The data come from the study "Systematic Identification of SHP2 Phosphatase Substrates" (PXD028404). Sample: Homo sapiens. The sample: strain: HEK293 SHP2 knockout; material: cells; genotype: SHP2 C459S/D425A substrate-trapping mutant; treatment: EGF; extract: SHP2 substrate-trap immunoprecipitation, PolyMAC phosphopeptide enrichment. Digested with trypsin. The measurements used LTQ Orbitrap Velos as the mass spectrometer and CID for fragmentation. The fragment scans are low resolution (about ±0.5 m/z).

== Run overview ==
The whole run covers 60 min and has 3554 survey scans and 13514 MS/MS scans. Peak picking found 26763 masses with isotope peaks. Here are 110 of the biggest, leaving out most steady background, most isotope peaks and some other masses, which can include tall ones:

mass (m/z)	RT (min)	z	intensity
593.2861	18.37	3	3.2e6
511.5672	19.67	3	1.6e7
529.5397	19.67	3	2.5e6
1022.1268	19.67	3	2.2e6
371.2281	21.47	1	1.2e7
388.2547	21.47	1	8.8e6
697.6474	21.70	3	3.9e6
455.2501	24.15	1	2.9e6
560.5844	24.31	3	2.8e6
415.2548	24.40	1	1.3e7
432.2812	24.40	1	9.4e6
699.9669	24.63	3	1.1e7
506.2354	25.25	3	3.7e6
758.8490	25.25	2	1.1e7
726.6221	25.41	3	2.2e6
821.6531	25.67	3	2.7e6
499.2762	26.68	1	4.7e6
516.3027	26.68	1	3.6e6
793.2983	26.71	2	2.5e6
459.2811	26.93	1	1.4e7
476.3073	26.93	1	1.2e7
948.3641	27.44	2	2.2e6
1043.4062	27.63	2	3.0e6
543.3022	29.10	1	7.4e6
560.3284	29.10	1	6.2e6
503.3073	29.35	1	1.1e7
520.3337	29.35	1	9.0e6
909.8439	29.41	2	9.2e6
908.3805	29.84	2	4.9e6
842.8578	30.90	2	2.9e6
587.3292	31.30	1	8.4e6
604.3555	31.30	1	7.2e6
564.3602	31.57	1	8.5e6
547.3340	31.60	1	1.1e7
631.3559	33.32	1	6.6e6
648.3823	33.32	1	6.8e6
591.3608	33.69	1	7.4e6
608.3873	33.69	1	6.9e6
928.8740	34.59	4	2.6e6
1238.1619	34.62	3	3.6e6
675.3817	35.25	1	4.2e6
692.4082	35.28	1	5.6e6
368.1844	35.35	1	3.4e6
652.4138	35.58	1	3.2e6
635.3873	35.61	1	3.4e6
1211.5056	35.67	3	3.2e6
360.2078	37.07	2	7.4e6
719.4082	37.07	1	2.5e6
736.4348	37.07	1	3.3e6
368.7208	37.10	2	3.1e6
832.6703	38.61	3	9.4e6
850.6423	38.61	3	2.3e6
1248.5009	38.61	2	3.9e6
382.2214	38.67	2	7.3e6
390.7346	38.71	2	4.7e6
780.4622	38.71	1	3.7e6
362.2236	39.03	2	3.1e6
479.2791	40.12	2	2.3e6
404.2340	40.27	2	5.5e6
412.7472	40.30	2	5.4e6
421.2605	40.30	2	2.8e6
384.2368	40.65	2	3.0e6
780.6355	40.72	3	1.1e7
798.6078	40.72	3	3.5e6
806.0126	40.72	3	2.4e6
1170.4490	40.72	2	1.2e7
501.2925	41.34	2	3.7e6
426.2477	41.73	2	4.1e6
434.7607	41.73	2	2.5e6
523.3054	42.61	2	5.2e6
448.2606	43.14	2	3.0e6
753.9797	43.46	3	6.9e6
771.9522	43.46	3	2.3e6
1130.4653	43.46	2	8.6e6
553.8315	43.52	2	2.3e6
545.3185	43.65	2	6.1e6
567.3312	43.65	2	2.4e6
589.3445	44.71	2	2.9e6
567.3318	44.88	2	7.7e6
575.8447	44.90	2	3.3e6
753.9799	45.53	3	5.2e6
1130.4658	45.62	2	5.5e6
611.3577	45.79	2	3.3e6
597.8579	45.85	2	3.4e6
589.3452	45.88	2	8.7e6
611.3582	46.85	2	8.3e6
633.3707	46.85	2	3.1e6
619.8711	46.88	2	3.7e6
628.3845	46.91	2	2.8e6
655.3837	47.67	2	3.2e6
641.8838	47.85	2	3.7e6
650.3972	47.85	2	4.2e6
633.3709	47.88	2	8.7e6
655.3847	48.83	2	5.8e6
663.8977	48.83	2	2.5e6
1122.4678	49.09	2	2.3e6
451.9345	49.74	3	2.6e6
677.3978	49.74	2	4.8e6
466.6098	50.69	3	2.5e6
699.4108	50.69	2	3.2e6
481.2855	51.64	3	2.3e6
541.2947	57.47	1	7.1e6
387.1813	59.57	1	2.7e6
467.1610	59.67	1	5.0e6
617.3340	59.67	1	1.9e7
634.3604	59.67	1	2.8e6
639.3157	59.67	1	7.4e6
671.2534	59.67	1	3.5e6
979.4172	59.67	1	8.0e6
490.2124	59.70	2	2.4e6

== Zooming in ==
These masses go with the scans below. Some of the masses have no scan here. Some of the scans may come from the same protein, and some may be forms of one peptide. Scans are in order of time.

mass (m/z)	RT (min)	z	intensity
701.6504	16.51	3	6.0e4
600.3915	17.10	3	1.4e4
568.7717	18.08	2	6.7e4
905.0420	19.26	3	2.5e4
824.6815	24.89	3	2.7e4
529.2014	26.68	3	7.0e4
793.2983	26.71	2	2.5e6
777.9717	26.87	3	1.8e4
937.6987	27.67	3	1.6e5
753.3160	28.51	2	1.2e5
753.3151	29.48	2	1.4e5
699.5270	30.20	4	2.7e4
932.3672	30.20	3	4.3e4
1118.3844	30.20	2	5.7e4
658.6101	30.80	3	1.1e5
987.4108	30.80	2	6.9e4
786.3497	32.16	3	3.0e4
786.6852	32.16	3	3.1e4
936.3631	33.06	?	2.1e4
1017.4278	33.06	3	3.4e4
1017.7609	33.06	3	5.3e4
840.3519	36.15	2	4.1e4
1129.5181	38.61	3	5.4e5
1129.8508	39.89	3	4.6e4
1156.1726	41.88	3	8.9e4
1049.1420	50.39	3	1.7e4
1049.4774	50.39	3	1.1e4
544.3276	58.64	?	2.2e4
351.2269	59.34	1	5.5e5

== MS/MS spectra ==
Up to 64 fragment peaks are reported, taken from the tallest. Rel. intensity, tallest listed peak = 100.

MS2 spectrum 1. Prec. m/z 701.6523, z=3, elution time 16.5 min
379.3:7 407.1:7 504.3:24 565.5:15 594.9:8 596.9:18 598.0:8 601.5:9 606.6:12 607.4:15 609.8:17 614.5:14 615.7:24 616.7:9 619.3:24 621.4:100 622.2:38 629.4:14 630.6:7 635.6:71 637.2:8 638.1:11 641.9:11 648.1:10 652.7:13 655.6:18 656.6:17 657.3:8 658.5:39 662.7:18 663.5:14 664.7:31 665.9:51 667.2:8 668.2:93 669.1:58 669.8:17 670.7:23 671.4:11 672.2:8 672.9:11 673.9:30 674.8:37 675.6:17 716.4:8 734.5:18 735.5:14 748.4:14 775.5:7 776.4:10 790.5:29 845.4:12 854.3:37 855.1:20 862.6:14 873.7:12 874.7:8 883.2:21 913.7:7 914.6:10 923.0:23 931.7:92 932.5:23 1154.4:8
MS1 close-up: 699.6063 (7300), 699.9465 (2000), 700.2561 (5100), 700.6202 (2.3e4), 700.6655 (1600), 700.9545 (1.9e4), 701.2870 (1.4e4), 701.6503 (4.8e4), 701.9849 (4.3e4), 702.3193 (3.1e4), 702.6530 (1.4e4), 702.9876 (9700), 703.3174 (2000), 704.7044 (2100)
Proposed peptide: LQHQQLYY(ph)SQDDSNRK (0.65); LQHQQLY(ph)YSQDDSNRK (0.25); LQHQQLYYS(ph)QDDSNRK (0.05)
Same sequence; the site is what is uncertain.
Labelled peaks, taking the likeliest candidate: b3 379.3, y4 504.3, y9²⁺ 596.9, y5-H2O 601.5, y5 619.3, b9²⁺ 621.4, b5 635.6, y6-H2O 716.4, y6 734.5, b6 748.4, y7 862.6, y14²⁺ 931.7, b8 1154.4

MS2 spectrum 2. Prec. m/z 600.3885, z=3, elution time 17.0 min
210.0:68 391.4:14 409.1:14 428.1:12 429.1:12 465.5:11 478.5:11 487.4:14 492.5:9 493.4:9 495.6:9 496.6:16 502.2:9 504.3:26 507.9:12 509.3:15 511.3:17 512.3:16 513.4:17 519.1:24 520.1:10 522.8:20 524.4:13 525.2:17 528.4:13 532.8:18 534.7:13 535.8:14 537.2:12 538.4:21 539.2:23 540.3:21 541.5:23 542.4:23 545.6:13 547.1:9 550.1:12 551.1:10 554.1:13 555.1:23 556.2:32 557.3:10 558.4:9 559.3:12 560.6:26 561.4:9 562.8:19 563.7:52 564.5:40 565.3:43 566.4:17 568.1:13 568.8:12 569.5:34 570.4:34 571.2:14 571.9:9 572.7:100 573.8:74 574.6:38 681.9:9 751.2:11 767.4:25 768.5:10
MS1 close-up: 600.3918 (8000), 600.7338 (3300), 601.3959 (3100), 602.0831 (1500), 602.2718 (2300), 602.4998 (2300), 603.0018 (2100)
Proposed peptide: not identified

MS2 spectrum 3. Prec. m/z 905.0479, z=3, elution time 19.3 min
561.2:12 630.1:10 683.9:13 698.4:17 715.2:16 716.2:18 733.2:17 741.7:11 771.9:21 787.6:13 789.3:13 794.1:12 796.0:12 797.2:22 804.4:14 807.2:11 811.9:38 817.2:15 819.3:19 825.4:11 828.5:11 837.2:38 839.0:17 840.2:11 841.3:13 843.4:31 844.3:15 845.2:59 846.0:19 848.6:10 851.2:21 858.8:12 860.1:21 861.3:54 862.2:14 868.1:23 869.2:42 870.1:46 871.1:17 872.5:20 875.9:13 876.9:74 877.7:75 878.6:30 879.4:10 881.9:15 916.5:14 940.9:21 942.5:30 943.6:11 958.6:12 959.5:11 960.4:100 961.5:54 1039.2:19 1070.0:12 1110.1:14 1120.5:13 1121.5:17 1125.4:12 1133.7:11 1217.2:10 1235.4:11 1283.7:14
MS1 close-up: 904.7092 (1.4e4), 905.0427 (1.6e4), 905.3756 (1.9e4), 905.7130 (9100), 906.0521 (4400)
Proposed peptide: S(ph)EYDRTQPPM(ox)QYYNSQGDATHK via the M+1 peak (0.60); SEY(ph)DRTQPPM(ox)QYYNSQGDATHK via the M+1 peak (0.20)
Same sequence; the site is what is uncertain.
Labelled peaks, taking the likeliest candidate: b11²⁺ 715.2, y8-H2O 825.4, y14²⁺ 828.5, y8 843.4, y8 iso1 844.3, y15²⁺ 876.9, y16²⁺ 940.9, b7 960.4, b7 iso1 961.5, y10 1120.5, b21²⁺ or y11 1283.7

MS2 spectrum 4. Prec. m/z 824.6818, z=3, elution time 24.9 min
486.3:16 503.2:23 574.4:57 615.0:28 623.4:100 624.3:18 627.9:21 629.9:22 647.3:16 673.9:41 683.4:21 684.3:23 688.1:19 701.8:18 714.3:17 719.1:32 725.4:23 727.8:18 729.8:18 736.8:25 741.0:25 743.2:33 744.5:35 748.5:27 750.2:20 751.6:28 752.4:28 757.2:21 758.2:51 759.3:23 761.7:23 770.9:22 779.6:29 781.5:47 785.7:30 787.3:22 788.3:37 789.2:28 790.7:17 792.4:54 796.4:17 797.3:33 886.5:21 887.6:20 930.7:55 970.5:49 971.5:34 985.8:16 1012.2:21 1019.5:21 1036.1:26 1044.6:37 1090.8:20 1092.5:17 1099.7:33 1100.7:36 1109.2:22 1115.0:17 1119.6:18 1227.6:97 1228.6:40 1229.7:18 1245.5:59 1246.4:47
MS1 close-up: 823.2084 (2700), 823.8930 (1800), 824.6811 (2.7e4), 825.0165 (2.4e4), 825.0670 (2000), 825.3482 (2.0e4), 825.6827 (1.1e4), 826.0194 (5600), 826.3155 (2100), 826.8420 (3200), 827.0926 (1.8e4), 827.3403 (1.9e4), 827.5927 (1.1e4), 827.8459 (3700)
Proposed peptide: (ac)-AAAETQSLREQPEM(ox)EDANS(ph)EK (0.98)
Labelled peaks: b5 486.3, y10-H3PO4²⁺ 574.4, y10²⁺ 623.4, b7-H2O 683.4, b7-NH3 684.3, y6 743.2, parent-H3PO4³⁺ 792.4, b8-H2O 796.4, y14²⁺ 886.5, b9 970.5, b9 iso1 971.5, y17²⁺ 1044.6, y18²⁺ 1109.2, b11 1227.6, b11 iso1 1228.6, y10 1245.5, y10 iso1 1246.4

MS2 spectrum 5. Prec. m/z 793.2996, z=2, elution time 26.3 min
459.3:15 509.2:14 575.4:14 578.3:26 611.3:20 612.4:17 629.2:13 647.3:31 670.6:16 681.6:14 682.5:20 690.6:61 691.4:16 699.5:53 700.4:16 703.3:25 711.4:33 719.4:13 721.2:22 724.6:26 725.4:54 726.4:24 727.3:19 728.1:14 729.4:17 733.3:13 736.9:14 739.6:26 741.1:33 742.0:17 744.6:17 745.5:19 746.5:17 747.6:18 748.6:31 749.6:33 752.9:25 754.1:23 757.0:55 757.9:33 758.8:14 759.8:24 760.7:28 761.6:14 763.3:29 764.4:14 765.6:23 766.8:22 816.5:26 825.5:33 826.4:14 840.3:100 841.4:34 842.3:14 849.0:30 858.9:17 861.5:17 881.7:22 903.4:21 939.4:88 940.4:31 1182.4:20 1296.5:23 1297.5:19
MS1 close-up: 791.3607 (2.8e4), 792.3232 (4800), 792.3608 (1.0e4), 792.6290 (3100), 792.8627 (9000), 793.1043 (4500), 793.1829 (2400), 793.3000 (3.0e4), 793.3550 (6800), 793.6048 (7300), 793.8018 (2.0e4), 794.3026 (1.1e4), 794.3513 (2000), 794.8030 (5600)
Proposed peptide: STTNY(ph)VDFY(ph)STK (0.85); STTNY(ph)VDFYS(ph)TK (0.10)
Same sequence; the site is what is uncertain.
Labelled peaks, taking the likeliest candidate: y4 578.3, b5-H2O 629.2, b5 647.3, y10²⁺ 699.5, y5 725.4, y5 iso1 726.4, b6-NH3 729.4, y6 840.3, y6 iso1 841.4, b7 861.5, y7 939.4, y7 iso1 940.4, y8 1182.4, y9 1296.5, y9 iso1 1297.5

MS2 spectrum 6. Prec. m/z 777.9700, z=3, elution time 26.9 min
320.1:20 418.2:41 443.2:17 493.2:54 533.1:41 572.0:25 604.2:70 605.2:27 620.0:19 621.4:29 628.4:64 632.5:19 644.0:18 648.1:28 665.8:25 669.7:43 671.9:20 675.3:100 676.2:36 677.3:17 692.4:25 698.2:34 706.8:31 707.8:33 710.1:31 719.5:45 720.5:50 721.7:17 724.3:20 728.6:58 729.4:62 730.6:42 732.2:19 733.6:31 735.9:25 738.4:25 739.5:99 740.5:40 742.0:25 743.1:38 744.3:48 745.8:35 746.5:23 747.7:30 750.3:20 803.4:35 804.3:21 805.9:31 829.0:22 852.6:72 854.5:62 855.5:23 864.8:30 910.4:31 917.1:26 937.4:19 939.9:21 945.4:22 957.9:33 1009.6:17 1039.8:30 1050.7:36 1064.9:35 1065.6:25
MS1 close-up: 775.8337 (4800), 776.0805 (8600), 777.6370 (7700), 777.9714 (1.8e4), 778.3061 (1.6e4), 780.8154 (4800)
Proposed peptide: GPVSGTEPEPVY(ph)SM(ox)EAADY(ph)R via the M+1 peak (0.65); GPVSGTEPEPVYS(ph)M(ox)EAADY(ph)R via the M+1 peak (0.30)
Same sequence; the site is what is uncertain.
Labelled peaks, taking the likeliest candidate: y2 418.2, y3 533.1, y4 604.2, y4 iso1 605.2, b7 628.4, y5 675.3, y5 iso1 676.2, y11²⁺ 739.5, b15²⁺ 829.0, y13²⁺ 852.6, b9 854.5, b9 iso1 855.5, b16²⁺ 864.8, y14²⁺ 917.1, b18²⁺ 957.9, y17²⁺ 1039.8, b11 1050.7

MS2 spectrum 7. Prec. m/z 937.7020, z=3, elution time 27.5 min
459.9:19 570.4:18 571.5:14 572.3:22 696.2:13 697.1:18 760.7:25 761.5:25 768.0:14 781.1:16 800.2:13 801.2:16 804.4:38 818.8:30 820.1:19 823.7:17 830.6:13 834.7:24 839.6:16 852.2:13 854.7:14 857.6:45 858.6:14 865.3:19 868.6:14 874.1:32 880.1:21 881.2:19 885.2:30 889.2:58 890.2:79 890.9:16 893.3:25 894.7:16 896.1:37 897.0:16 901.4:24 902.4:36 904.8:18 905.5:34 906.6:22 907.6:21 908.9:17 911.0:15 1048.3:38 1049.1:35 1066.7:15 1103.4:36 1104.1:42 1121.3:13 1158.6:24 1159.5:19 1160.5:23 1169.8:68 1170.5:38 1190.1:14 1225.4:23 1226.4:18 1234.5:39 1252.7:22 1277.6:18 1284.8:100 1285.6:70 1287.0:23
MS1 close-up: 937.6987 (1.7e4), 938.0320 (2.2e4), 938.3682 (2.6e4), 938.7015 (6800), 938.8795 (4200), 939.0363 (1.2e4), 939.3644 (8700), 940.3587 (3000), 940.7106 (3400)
Proposed peptide: NETEDQY(ph)ALM(ox)EDEDDLPHHEER (0.90)
Labelled peaks: y4 570.4, y11²⁺ 696.2, y12²⁺ 760.7, y6 804.4, y13²⁺ 834.7, b14²⁺ 890.2, y16²⁺ 1048.3, b18²⁺ 1121.3, y18²⁺ 1169.8, b19²⁺ 1190.1, y20²⁺ 1284.8

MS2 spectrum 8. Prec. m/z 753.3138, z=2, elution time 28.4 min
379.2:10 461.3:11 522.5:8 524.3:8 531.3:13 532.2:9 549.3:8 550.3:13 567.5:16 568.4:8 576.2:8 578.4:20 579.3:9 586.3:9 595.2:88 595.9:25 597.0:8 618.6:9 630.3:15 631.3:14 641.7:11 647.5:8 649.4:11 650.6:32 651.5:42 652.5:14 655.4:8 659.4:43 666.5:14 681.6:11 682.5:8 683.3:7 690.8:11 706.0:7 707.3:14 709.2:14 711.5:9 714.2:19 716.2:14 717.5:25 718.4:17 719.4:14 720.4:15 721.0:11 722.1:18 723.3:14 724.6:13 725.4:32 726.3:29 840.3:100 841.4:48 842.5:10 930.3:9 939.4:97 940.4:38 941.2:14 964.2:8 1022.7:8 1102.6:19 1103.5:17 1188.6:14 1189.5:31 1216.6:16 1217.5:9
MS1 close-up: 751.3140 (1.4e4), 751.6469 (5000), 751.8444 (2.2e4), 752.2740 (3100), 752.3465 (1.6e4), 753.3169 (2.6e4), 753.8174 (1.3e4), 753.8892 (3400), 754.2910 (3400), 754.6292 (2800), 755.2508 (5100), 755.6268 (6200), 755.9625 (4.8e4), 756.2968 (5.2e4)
Against scan 5, the neutral mass is about 79.97 Da lighter. Recurring here: that scan's y4, y5, y6 and y7. Shifted by that mass, divided by the ion's charge: that scan's b5 to 567.5, y8 to 1102.6, y9 to 1216.6, y10²⁺ to 659.4.
Proposed peptide: STTNYVDFY(ph)STK (0.85); STTNYVDFYS(ph)TK (0.10)
Same sequence; the site is what is uncertain.
Labelled peaks, taking the likeliest candidate: b5-H2O 549.3, b5-NH3 550.3, b5 567.5, b5 iso1 568.4, y4 578.4, y4 iso1 579.3, b6-NH3 649.4, y10-H2O²⁺ 650.6, y10²⁺ 659.4, b6 666.5, y5-H2O 707.3, y5 725.4, y6 840.3, y6 iso1 841.4, y7 939.4, y7 iso1 940.4, y8 1102.6, y8 iso1 1103.5, y9 1216.6, y9 iso1 1217.5

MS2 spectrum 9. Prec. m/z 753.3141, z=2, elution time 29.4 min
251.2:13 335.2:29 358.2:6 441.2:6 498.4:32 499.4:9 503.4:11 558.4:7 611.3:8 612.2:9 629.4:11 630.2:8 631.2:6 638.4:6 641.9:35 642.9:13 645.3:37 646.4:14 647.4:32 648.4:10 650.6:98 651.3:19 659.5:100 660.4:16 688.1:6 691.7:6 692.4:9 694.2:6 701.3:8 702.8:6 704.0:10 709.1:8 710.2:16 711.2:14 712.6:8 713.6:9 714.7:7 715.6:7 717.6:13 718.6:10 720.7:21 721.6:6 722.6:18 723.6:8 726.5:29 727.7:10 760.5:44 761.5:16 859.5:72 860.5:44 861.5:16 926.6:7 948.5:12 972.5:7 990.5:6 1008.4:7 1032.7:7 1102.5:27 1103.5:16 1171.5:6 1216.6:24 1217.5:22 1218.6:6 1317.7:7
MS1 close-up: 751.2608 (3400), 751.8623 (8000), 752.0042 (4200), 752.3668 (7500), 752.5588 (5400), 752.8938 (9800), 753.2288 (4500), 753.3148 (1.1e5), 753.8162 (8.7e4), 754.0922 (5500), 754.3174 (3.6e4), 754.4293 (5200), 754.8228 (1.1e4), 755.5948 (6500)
Same precursor as scan 8. A modification may sit on another residue here, which would move the fragments between the two sites. Shared peaks include scan 8's y8, y9 and y10²⁺.
Proposed peptide: STTNY(ph)VDFYSTK (0.98)
Labelled peaks: y3 335.2, y4 498.4, y4 iso1 499.4, b5-H2O 629.4, y5 645.3, y5 iso1 646.4, b5 647.4, b5 iso1 648.4, y10-H2O²⁺ 650.6, y10²⁺ 659.5, y6 760.5, y6 iso1 761.5, y7 859.5, y7 iso1 860.5, b8-H2O 990.5, b8 1008.4, y8 1102.5, y8 iso1 1103.5, b9 1171.5, y9 1216.6, y9 iso1 1217.5, y10 1317.7

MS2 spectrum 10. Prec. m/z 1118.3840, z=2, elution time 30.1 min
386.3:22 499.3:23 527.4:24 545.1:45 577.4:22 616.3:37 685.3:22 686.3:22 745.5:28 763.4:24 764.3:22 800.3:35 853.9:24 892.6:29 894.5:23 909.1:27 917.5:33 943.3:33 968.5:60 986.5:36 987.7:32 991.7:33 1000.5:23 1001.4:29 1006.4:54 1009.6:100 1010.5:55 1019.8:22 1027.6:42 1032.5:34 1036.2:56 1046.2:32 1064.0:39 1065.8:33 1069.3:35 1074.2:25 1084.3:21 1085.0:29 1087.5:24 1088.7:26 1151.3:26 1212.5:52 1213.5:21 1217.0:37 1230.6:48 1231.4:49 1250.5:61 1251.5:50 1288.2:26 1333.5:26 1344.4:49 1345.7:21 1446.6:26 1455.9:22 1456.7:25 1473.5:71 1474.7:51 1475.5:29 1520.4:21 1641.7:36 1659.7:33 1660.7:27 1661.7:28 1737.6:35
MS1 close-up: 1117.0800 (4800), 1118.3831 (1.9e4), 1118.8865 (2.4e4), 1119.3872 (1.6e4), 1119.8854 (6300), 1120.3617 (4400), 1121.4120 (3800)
Proposed peptide: Y(ph)AALSVDGEDENEGEDY(ph)AE (0.98)
Labelled peaks: b3 386.3, b4 499.3, y4 577.4, b6 685.3, y6 763.4, b7 800.3, b9-H2O 968.5, b9 986.5, y8 1006.4, b11-H2O 1212.5, b11-H2O iso1 1213.5, b11 1230.6, y10 1250.5, y10 iso1 1251.5, b12 1344.4, b13-NH3 1456.7, b13 1473.5, b15-H2O 1641.7, b15 1659.7, b15 iso1 1660.7, y15 1737.6

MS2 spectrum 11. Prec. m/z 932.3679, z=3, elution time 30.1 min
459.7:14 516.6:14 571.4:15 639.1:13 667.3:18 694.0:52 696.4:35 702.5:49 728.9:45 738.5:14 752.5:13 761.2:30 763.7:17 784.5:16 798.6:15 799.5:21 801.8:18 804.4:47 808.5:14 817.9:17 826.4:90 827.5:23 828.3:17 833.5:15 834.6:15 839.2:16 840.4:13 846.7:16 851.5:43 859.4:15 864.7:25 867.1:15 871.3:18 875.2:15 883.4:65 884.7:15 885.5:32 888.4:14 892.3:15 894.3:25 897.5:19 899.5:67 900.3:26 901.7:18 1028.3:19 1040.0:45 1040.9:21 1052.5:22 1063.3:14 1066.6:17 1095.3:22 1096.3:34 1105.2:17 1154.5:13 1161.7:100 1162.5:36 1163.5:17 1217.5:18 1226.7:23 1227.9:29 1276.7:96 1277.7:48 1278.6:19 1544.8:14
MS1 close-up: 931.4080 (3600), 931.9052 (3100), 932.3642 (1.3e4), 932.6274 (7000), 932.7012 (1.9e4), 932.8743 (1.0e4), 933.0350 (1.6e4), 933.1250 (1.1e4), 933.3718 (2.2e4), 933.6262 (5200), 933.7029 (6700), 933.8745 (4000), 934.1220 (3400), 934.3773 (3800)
Against scan 7, this peptide measures about 16.00 Da lighter. Shared peaks include scan 7's y6 and y11²⁺. Shifted by that mass, divided by the ion's charge: that scan's y13²⁺ to 826.4, y16²⁺ to 1040.0, y18²⁺ to 1161.7.
Proposed peptide: NETEDQY(ph)ALMEDEDDLPHHEER (0.90)
Labelled peaks: y16³⁺ or b11-H2O²⁺ 694.0, y11²⁺ 696.4, b11²⁺ 702.5, y12²⁺ 761.2, y6 804.4, y13²⁺ 826.4, y20³⁺ 851.5, y14²⁺ 883.4, y16²⁺ 1040.0, y18²⁺ 1161.7, y10 or y20²⁺ 1276.7

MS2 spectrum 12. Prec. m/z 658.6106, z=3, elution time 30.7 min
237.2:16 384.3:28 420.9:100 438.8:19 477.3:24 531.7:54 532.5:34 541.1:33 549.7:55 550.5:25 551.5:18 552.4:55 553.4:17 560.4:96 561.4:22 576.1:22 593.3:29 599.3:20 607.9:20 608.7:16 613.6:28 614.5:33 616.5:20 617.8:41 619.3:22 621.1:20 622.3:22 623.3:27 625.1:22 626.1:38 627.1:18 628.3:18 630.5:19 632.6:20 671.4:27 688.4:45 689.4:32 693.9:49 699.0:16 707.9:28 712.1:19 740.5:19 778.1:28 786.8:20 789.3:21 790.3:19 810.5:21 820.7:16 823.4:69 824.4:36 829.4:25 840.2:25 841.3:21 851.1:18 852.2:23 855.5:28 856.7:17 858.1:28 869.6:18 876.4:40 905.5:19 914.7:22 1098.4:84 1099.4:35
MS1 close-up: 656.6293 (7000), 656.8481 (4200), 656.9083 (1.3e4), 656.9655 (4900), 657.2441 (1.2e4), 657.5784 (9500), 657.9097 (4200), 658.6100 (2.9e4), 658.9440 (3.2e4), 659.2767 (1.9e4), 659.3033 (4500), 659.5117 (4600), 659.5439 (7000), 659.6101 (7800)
Proposed peptide: VHFPASTDY(ph)STQY(ph)GLK (0.95)
Labelled peaks: b2 237.2, b3 384.3, y7²⁺ 438.8, b9²⁺ 549.7, b5 552.4, b5 iso1 553.4, y4 or y8²⁺ 560.4, b10²⁺ 593.3, y9²⁺ 617.8, y5-NH3 671.4, y5 688.4, b12-H2O²⁺ 699.0, b12²⁺ 707.9, y11²⁺ 712.1, b7 740.5, y6 789.3, b13²⁺ 829.4, b8 855.5, b14²⁺ 858.1, y14²⁺ 869.6, y7 876.4, b15-H2O²⁺ 905.5, b15²⁺ 914.7, b9 1098.4, b9 iso1 1099.4

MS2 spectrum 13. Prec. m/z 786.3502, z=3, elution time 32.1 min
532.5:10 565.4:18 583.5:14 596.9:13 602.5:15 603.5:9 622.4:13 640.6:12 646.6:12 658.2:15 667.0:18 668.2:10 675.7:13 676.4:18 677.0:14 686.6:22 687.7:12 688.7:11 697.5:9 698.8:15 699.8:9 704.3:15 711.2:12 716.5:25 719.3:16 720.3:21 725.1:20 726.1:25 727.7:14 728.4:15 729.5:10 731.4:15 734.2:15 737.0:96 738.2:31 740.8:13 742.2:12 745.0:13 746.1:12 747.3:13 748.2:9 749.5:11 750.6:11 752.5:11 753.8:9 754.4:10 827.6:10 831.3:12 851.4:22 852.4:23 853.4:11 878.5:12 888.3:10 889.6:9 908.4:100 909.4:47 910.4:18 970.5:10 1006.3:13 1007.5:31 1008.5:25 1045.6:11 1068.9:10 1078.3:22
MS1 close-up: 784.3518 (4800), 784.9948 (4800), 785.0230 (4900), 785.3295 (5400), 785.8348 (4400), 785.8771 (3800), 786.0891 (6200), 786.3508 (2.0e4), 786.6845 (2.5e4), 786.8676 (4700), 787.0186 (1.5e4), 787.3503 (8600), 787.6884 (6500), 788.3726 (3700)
Proposed peptide: FGVQM(ox)DRVDQSAVGFEY(ph)QGK (0.90)
Labelled peaks: y10²⁺ 583.5, b10²⁺ 596.9, b11²⁺ 640.6, y5 704.3, b15²⁺ 827.6, y6 851.4, y7 908.4, y7 iso1 909.4, y8 1007.5, y8 iso1 1008.5

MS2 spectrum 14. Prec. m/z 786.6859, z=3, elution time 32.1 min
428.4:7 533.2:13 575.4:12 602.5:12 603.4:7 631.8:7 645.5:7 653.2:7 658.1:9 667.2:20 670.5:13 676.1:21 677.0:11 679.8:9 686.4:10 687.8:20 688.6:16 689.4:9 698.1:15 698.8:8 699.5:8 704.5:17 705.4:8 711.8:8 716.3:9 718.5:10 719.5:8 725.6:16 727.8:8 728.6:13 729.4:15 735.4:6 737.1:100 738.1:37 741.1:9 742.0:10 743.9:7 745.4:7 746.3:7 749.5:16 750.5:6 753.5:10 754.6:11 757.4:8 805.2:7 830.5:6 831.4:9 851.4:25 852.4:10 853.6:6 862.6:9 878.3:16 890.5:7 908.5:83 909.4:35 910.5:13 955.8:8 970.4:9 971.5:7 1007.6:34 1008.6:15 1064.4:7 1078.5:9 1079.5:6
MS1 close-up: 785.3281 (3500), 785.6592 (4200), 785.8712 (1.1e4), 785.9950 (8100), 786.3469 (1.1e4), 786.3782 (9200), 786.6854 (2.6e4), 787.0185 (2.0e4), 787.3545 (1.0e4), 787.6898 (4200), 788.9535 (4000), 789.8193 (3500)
Proposed peptide: FGVQM(ox)DRVDQSAVGFEY(ph)QGK via the M+1 peak (0.85)
Labelled peaks: y4 575.4, b12²⁺ 676.1, y5-H2O 686.4, y5 704.5, y5 iso1 705.4, b13²⁺ 725.6, y13²⁺ 754.6, y6 851.4, y6 iso1 852.4, y7 908.5, y7 iso1 909.4, y8 1007.6, y8 iso1 1008.6, y9 1078.5, y9 iso1 1079.5

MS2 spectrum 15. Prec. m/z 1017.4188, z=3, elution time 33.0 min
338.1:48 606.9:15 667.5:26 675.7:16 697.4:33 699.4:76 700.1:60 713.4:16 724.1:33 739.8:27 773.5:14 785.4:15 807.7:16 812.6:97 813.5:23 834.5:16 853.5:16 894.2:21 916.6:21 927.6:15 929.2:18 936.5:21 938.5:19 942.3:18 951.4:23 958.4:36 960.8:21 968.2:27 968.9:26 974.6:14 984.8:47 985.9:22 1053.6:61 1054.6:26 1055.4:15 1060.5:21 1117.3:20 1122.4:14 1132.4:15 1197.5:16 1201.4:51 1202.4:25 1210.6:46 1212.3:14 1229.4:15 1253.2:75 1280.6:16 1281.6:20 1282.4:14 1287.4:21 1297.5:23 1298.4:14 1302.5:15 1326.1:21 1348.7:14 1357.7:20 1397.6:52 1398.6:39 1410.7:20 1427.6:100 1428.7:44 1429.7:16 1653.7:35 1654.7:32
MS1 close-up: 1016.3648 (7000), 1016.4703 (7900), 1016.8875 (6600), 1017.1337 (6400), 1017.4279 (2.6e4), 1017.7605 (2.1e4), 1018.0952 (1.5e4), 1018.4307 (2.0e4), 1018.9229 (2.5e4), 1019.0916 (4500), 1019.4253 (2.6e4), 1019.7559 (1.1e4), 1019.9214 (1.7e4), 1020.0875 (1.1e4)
Proposed peptide: AELSY(ph)RGPVSGTEPEPVY(ph)SM(ox)EAADYR (0.80); AELS(ph)YRGPVSGTEPEPVY(ph)SM(ox)EAADYR (0.05)
Same sequence; the site is what is uncertain.
Labelled peaks, taking the likeliest candidate: y2 338.1, y11²⁺ 699.4, y6 724.1, y13²⁺ 812.6, b17-H2O²⁺ 916.6, y15²⁺ 927.6, b8-H2O 936.5, y8 958.4, b9 1053.6, b9 iso1 1054.6, b10-H2O 1122.4, b11 1197.5, y9 1201.4, y9 iso1 1202.4, b12-H2O 1280.6, b12-NH3 1281.6, y11 1397.6, y11 iso1 1398.6, b13 1427.6, b13 iso1 1428.7, b15 1653.7, b15 iso1 1654.7

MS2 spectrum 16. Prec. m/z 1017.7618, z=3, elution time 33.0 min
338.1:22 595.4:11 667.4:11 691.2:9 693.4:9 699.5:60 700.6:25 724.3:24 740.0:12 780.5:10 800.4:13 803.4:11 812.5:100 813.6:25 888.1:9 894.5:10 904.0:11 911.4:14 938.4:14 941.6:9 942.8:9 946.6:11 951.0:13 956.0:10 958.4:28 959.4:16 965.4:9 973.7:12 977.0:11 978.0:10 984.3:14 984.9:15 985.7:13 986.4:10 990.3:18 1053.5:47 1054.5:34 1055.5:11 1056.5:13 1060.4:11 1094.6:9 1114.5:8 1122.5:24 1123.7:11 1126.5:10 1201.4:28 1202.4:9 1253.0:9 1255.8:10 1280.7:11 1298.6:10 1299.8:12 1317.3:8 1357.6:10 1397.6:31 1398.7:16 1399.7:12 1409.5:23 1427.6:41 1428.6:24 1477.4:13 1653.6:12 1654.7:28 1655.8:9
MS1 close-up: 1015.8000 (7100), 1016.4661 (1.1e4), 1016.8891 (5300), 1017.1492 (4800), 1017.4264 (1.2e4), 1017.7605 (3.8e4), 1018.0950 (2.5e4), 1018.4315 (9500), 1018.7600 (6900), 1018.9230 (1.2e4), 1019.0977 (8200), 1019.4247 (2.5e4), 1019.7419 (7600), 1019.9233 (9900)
Proposed peptide: AELSY(ph)RGPVSGTEPEPVY(ph)SM(ox)EAADYR via the M+1 peak (0.75); AELSY(ph)RGPVSGTEPEPVYS(ph)M(ox)EAADYR via the M+1 peak (0.05)
Same sequence; the site is what is uncertain.
Labelled peaks, taking the likeliest candidate: y2 338.1, y5 595.4, y11²⁺ 699.5, y6 724.3, b6 800.4, y13-H2O²⁺ or y21³⁺ 803.4, y13²⁺ 812.5, y24³⁺ 951.0, y16²⁺ 956.0, y8 958.4, y8 iso1 959.4, b9 1053.5, b9 iso1 1054.5, b10-H2O 1122.5, y9 1201.4, y9 iso1 1202.4, b12 1298.6, b23²⁺ 1299.8, y11 1397.6, y11 iso1 1398.7, b13 1427.6, b13 iso1 1428.6, b15 1653.6

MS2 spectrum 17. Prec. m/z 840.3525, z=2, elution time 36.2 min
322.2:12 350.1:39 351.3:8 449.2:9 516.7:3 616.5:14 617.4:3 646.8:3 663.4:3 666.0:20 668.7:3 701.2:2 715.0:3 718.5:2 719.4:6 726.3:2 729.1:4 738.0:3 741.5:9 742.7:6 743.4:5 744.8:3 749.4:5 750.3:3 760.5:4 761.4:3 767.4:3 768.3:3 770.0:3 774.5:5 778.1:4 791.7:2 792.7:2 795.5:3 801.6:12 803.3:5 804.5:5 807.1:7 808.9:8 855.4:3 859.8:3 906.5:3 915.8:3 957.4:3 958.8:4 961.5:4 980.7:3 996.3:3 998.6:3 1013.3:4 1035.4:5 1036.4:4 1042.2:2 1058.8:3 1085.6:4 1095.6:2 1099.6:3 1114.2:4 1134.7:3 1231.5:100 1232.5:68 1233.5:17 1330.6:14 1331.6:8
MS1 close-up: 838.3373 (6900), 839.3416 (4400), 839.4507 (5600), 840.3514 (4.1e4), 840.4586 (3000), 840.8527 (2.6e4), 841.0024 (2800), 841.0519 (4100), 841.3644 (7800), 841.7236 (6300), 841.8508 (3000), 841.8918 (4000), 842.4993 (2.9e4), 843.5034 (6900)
Proposed peptide: YWVPVEY(ph)EEEEK (0.99)
Labelled peaks: a2 322.2, b2 350.1, b2 iso1 351.3, b3 449.2, y9²⁺ 616.5, y5 663.4, y10²⁺ 666.0, b6 774.5, y6 906.5, y7 1035.4, y9 1231.5, y9 iso1 1232.5, y10 1330.6, y10 iso1 1331.6

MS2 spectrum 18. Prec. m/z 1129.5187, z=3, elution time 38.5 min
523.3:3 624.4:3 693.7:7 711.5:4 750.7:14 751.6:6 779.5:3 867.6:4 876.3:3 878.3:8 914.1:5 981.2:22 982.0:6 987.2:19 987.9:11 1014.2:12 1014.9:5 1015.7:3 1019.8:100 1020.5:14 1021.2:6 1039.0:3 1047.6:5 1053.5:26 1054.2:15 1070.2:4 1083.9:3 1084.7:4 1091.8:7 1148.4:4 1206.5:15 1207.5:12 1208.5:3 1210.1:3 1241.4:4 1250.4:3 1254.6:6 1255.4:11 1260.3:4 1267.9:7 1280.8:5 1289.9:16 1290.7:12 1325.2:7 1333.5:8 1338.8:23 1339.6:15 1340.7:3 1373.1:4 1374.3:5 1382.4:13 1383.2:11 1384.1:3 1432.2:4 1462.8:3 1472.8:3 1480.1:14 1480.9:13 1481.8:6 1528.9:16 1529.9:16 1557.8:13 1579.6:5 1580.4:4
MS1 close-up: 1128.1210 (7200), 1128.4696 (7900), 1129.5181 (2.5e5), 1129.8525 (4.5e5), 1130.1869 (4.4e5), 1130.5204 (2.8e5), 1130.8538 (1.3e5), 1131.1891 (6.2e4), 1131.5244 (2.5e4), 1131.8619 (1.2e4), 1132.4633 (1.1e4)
Proposed peptide: TQTPPVSPAPQPTEERLPSS(ph)PVY(ph)EDAASFK (0.60); TQTPPVSPAPQPTEERLPS(ph)SPVY(ph)EDAASFK (0.15)
Same sequence; the site is what is uncertain.
Labelled peaks, taking the likeliest candidate: y5 523.3, b6 624.4, b7 711.5, y13²⁺ 779.5, y15²⁺ 914.1, y26³⁺ or y27-H3PO4³⁺ 987.2, y27³⁺ 1019.8, y28³⁺ 1053.5, y10 1206.5, y10 iso1 1207.5, y22-H3PO4²⁺ 1241.4, y21²⁺ 1254.6, y23-H3PO4²⁺ or y22²⁺ 1289.9, y24-H3PO4²⁺ 1333.5, y23²⁺ 1338.8, y24²⁺ 1382.4, y26²⁺ or y27-H3PO4²⁺ 1480.1, y27²⁺ 1528.9, y13 1557.8

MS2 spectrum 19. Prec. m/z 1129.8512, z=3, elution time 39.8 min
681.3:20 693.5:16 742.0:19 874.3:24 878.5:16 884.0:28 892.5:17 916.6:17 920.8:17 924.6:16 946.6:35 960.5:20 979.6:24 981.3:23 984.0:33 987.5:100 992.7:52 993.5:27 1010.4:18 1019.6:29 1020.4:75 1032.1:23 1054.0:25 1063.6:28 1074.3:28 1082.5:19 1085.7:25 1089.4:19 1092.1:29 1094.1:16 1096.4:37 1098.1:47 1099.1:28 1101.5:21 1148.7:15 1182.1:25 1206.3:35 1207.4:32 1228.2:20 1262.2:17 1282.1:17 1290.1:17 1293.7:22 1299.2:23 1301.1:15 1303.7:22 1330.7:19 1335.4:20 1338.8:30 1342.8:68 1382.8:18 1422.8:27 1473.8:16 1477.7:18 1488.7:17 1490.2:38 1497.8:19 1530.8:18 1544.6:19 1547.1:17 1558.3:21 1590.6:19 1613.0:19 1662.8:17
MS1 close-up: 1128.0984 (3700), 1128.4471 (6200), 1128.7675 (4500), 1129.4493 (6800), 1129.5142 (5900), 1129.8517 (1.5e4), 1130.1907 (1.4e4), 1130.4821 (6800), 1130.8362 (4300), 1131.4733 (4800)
Proposed peptide: TQT(ph)PPVSPAPQPTEERLPSSPVY(ph)EDAASFK via the M+1 peak (0.20); T(ph)QTPPVSPAPQPTEERLPSSPVY(ph)EDAASFK via the M+1 peak (0.15); T(ph)QTPPVSPAPQPTEERLPSSPVYEDAAS(ph)FK via the M+1 peak (0.10); TQTPPVS(ph)PAPQPTEERLPSSPVY(ph)EDAASFK via the M+1 peak (0.10)
Same sequence; the site is what is uncertain.
Labelled peaks, taking the likeliest candidate: b17-H2O²⁺ 946.6, y8 1010.4, y18²⁺ 1054.0, y10 1206.3, y10 iso1 1207.4, y11 1293.7, b13 or y25-H2O²⁺ 1382.8, y13 1477.7, y27²⁺ 1488.7, b28²⁺ 1547.1, y14 1590.6

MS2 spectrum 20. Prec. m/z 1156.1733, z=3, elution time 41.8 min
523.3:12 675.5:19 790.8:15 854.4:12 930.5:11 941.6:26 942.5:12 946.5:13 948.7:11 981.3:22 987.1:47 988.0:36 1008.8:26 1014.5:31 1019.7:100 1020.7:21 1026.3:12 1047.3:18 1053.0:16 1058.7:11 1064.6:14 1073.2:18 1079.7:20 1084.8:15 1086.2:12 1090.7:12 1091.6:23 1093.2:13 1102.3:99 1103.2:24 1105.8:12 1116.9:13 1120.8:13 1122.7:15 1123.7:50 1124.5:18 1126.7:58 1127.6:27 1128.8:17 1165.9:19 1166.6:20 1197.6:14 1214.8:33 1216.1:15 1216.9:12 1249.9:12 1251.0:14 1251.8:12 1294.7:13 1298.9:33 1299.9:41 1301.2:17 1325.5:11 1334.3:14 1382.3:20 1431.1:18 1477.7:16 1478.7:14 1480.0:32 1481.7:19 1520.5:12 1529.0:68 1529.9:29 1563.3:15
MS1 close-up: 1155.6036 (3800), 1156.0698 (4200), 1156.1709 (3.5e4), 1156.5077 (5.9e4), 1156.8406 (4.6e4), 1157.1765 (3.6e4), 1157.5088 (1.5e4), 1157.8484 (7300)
Proposed peptide: TQT(ph)PPVS(ph)PAPQPTEERLPSS(ph)PVYEDAASFK (0.35); T(ph)QTPPVS(ph)PAPQPTEERLPSS(ph)PVYEDAASFK (0.25); TQT(ph)PPVS(ph)PAPQPTEERLPS(ph)SPVYEDAASFK (0.10); T(ph)QTPPVS(ph)PAPQPTEERLPS(ph)SPVYEDAASFK (0.10)
Same sequence; the site is what is uncertain.
Labelled peaks, taking the likeliest candidate: y5 523.3, y8 930.5, b17-H3PO4²⁺ 946.5, y27³⁺ 1019.7, y19²⁺ 1102.3, parent-H3PO4³⁺ 1123.7, y10 1126.7, y10 iso1 1127.6, y20²⁺ or y21-H3PO4²⁺ 1165.9, y21²⁺ 1214.8, y23-H3PO4²⁺ or y22²⁺ 1249.9, y23²⁺ 1298.9, y24²⁺ 1382.3, y13 1477.7, y13 iso1 1478.7, y26²⁺ or y27-H3PO4²⁺ 1480.0, y27²⁺ 1529.0

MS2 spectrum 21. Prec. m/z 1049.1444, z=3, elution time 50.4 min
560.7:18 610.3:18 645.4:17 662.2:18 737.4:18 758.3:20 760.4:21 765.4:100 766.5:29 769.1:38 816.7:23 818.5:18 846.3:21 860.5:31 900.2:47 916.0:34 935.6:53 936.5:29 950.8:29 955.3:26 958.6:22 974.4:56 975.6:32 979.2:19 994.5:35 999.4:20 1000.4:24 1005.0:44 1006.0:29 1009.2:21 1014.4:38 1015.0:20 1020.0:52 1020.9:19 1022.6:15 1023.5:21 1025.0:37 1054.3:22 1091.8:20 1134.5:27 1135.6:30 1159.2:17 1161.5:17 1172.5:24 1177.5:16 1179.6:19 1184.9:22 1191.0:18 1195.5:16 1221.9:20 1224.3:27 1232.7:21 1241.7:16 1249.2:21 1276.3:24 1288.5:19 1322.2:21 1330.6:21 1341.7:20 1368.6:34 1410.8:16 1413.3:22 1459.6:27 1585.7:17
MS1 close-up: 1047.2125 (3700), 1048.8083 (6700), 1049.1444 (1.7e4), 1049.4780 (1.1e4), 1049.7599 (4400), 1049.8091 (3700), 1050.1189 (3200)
Proposed peptide: EVVTSEDGSDC[+58.0055]PEAM[+15.9949]DLGTLSGIGTLDGFR (0.60)
Labelled peaks: b6 645.4, b7 760.4, y7 765.4, y7 iso1 766.5, y9 935.6, y9 iso1 936.5, y10 1022.6, b22²⁺ 1134.5, y11 1135.6, b23²⁺ 1191.0, b14-H2O or y28²⁺ 1459.6

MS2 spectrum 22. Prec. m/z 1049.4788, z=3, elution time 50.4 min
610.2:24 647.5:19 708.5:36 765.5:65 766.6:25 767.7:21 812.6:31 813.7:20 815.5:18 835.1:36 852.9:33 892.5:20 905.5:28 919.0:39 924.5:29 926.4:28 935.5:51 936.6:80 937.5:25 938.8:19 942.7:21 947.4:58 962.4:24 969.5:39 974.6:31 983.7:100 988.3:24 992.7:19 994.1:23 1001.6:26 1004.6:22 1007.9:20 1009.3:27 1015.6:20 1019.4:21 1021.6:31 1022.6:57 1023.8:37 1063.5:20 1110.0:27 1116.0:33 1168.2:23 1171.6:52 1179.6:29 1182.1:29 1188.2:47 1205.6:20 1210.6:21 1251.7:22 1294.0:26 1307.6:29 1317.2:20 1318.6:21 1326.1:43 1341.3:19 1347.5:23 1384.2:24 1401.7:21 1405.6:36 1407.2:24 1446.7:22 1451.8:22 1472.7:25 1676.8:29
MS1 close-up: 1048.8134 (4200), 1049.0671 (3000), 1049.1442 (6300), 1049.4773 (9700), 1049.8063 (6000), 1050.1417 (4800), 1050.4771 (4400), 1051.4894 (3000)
Proposed peptide: EVVTSEDGSDC[+58.0055]PEAM[+15.9949]DLGTLSGIGTLDGFR via the M+1 peak (0.90)
Labelled peaks: y13²⁺ 647.5, y6 708.5, y7 765.5, y7 iso1 766.6, y16²⁺ 835.1, y9 or y18²⁺ 935.5, y19²⁺ 983.7, y10-H2O 1004.6, b10 1019.4, y10 1022.6, y10 iso1 1023.8, b23-H2O²⁺ 1182.1, b24-H2O²⁺ 1210.6, b27²⁺ 1384.2

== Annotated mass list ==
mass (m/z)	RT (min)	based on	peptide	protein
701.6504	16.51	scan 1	LQHQQLYY(ph)SQDDSNRK (site uncertain)	PKP4
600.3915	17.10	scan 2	no label	-
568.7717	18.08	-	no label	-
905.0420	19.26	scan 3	S(ph)EYDRTQPPM(ox)QYYNSQGDATHK via the M+1 peak (uncertain)	PKP4, if the peptide is right
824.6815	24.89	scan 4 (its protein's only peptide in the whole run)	(ac)-AAAETQSLREQPEM(ox)EDANS(ph)EK	PRP4K (rests on one peptide)
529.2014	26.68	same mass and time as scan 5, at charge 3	STTNY(ph)VDFY(ph)STK (site uncertain)	PKP4
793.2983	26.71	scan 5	STTNY(ph)VDFY(ph)STK (site uncertain)	PKP4
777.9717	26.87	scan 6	GPVSGTEPEPVY(ph)SM(ox)EAADY(ph)R via the M+1 peak (site uncertain)	CTTN
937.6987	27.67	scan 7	NETEDQY(ph)ALM(ox)EDEDDLPHHEER	PIK3R2
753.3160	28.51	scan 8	STTNYVDFY(ph)STK (site uncertain)	PKP4
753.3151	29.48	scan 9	STTNY(ph)VDFYSTK	PKP4
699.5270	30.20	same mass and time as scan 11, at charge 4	NETEDQY(ph)ALMEDEDDLPHHEER	PIK3R2
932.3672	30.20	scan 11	NETEDQY(ph)ALMEDEDDLPHHEER	PIK3R2
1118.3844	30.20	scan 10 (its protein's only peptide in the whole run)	Y(ph)AALSVDGEDENEGEDY(ph)AE	EIF4B (rests on one peptide)
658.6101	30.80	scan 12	VHFPASTDY(ph)STQY(ph)GLK	PKP4
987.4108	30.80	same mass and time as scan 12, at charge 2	VHFPASTDY(ph)STQY(ph)GLK	PKP4
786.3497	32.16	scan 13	FGVQM(ox)DRVDQSAVGFEY(ph)QGK	CTTN
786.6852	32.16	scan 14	FGVQM(ox)DRVDQSAVGFEY(ph)QGK via the M+1 peak	CTTN
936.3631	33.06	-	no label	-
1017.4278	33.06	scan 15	AELSY(ph)RGPVSGTEPEPVY(ph)SM(ox)EAADYR (site uncertain)	CTTN
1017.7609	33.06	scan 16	AELSY(ph)RGPVSGTEPEPVY(ph)SM(ox)EAADYR via the M+1 peak (uncertain)	CTTN, if the peptide is right
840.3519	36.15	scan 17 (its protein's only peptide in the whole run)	YWVPVEY(ph)EEEEK	FLII (rests on one peptide)
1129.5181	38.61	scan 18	TQTPPVSPAPQPTEERLPSS(ph)PVY(ph)EDAASFK (uncertain)	CTTN, if the peptide is right
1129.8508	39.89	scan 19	TQT(ph)PPVSPAPQPTEERLPSSPVY(ph)EDAASFK via the M+1 peak (only a guess)	CTTN, if the peptide is right
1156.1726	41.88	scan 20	TQT(ph)PPVS(ph)PAPQPTEERLPSS(ph)PVYEDAASFK (only a guess)	CTTN, if the peptide is right
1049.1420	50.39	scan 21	EVVTSEDGSDC[+58.0055]PEAM[+15.9949]DLGTLSGIGTLDGFR (uncertain)	FGA, if the peptide is right
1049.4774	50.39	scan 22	EVVTSEDGSDC[+58.0055]PEAM[+15.9949]DLGTLSGIGTLDGFR via the M+1 peak	FGA
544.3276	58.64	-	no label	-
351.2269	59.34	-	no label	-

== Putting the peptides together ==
- Scans 1, 5, 8, 9 and 12: 3 peptides of Plakophilin-4 (PKP4, Q99569). These scans cover residues 1109-1124 and 1148-1175 of its 1192 residues. Scan 3 may belong here too.
- Scans 6, 13, 14 and 15: 3 peptides of Src substrate cortactin (CTTN, Q14247). These scans cover residues 125-144 and 429-454 of its 550 residues. Scans 16, 18, 19 and 20 may belong here too.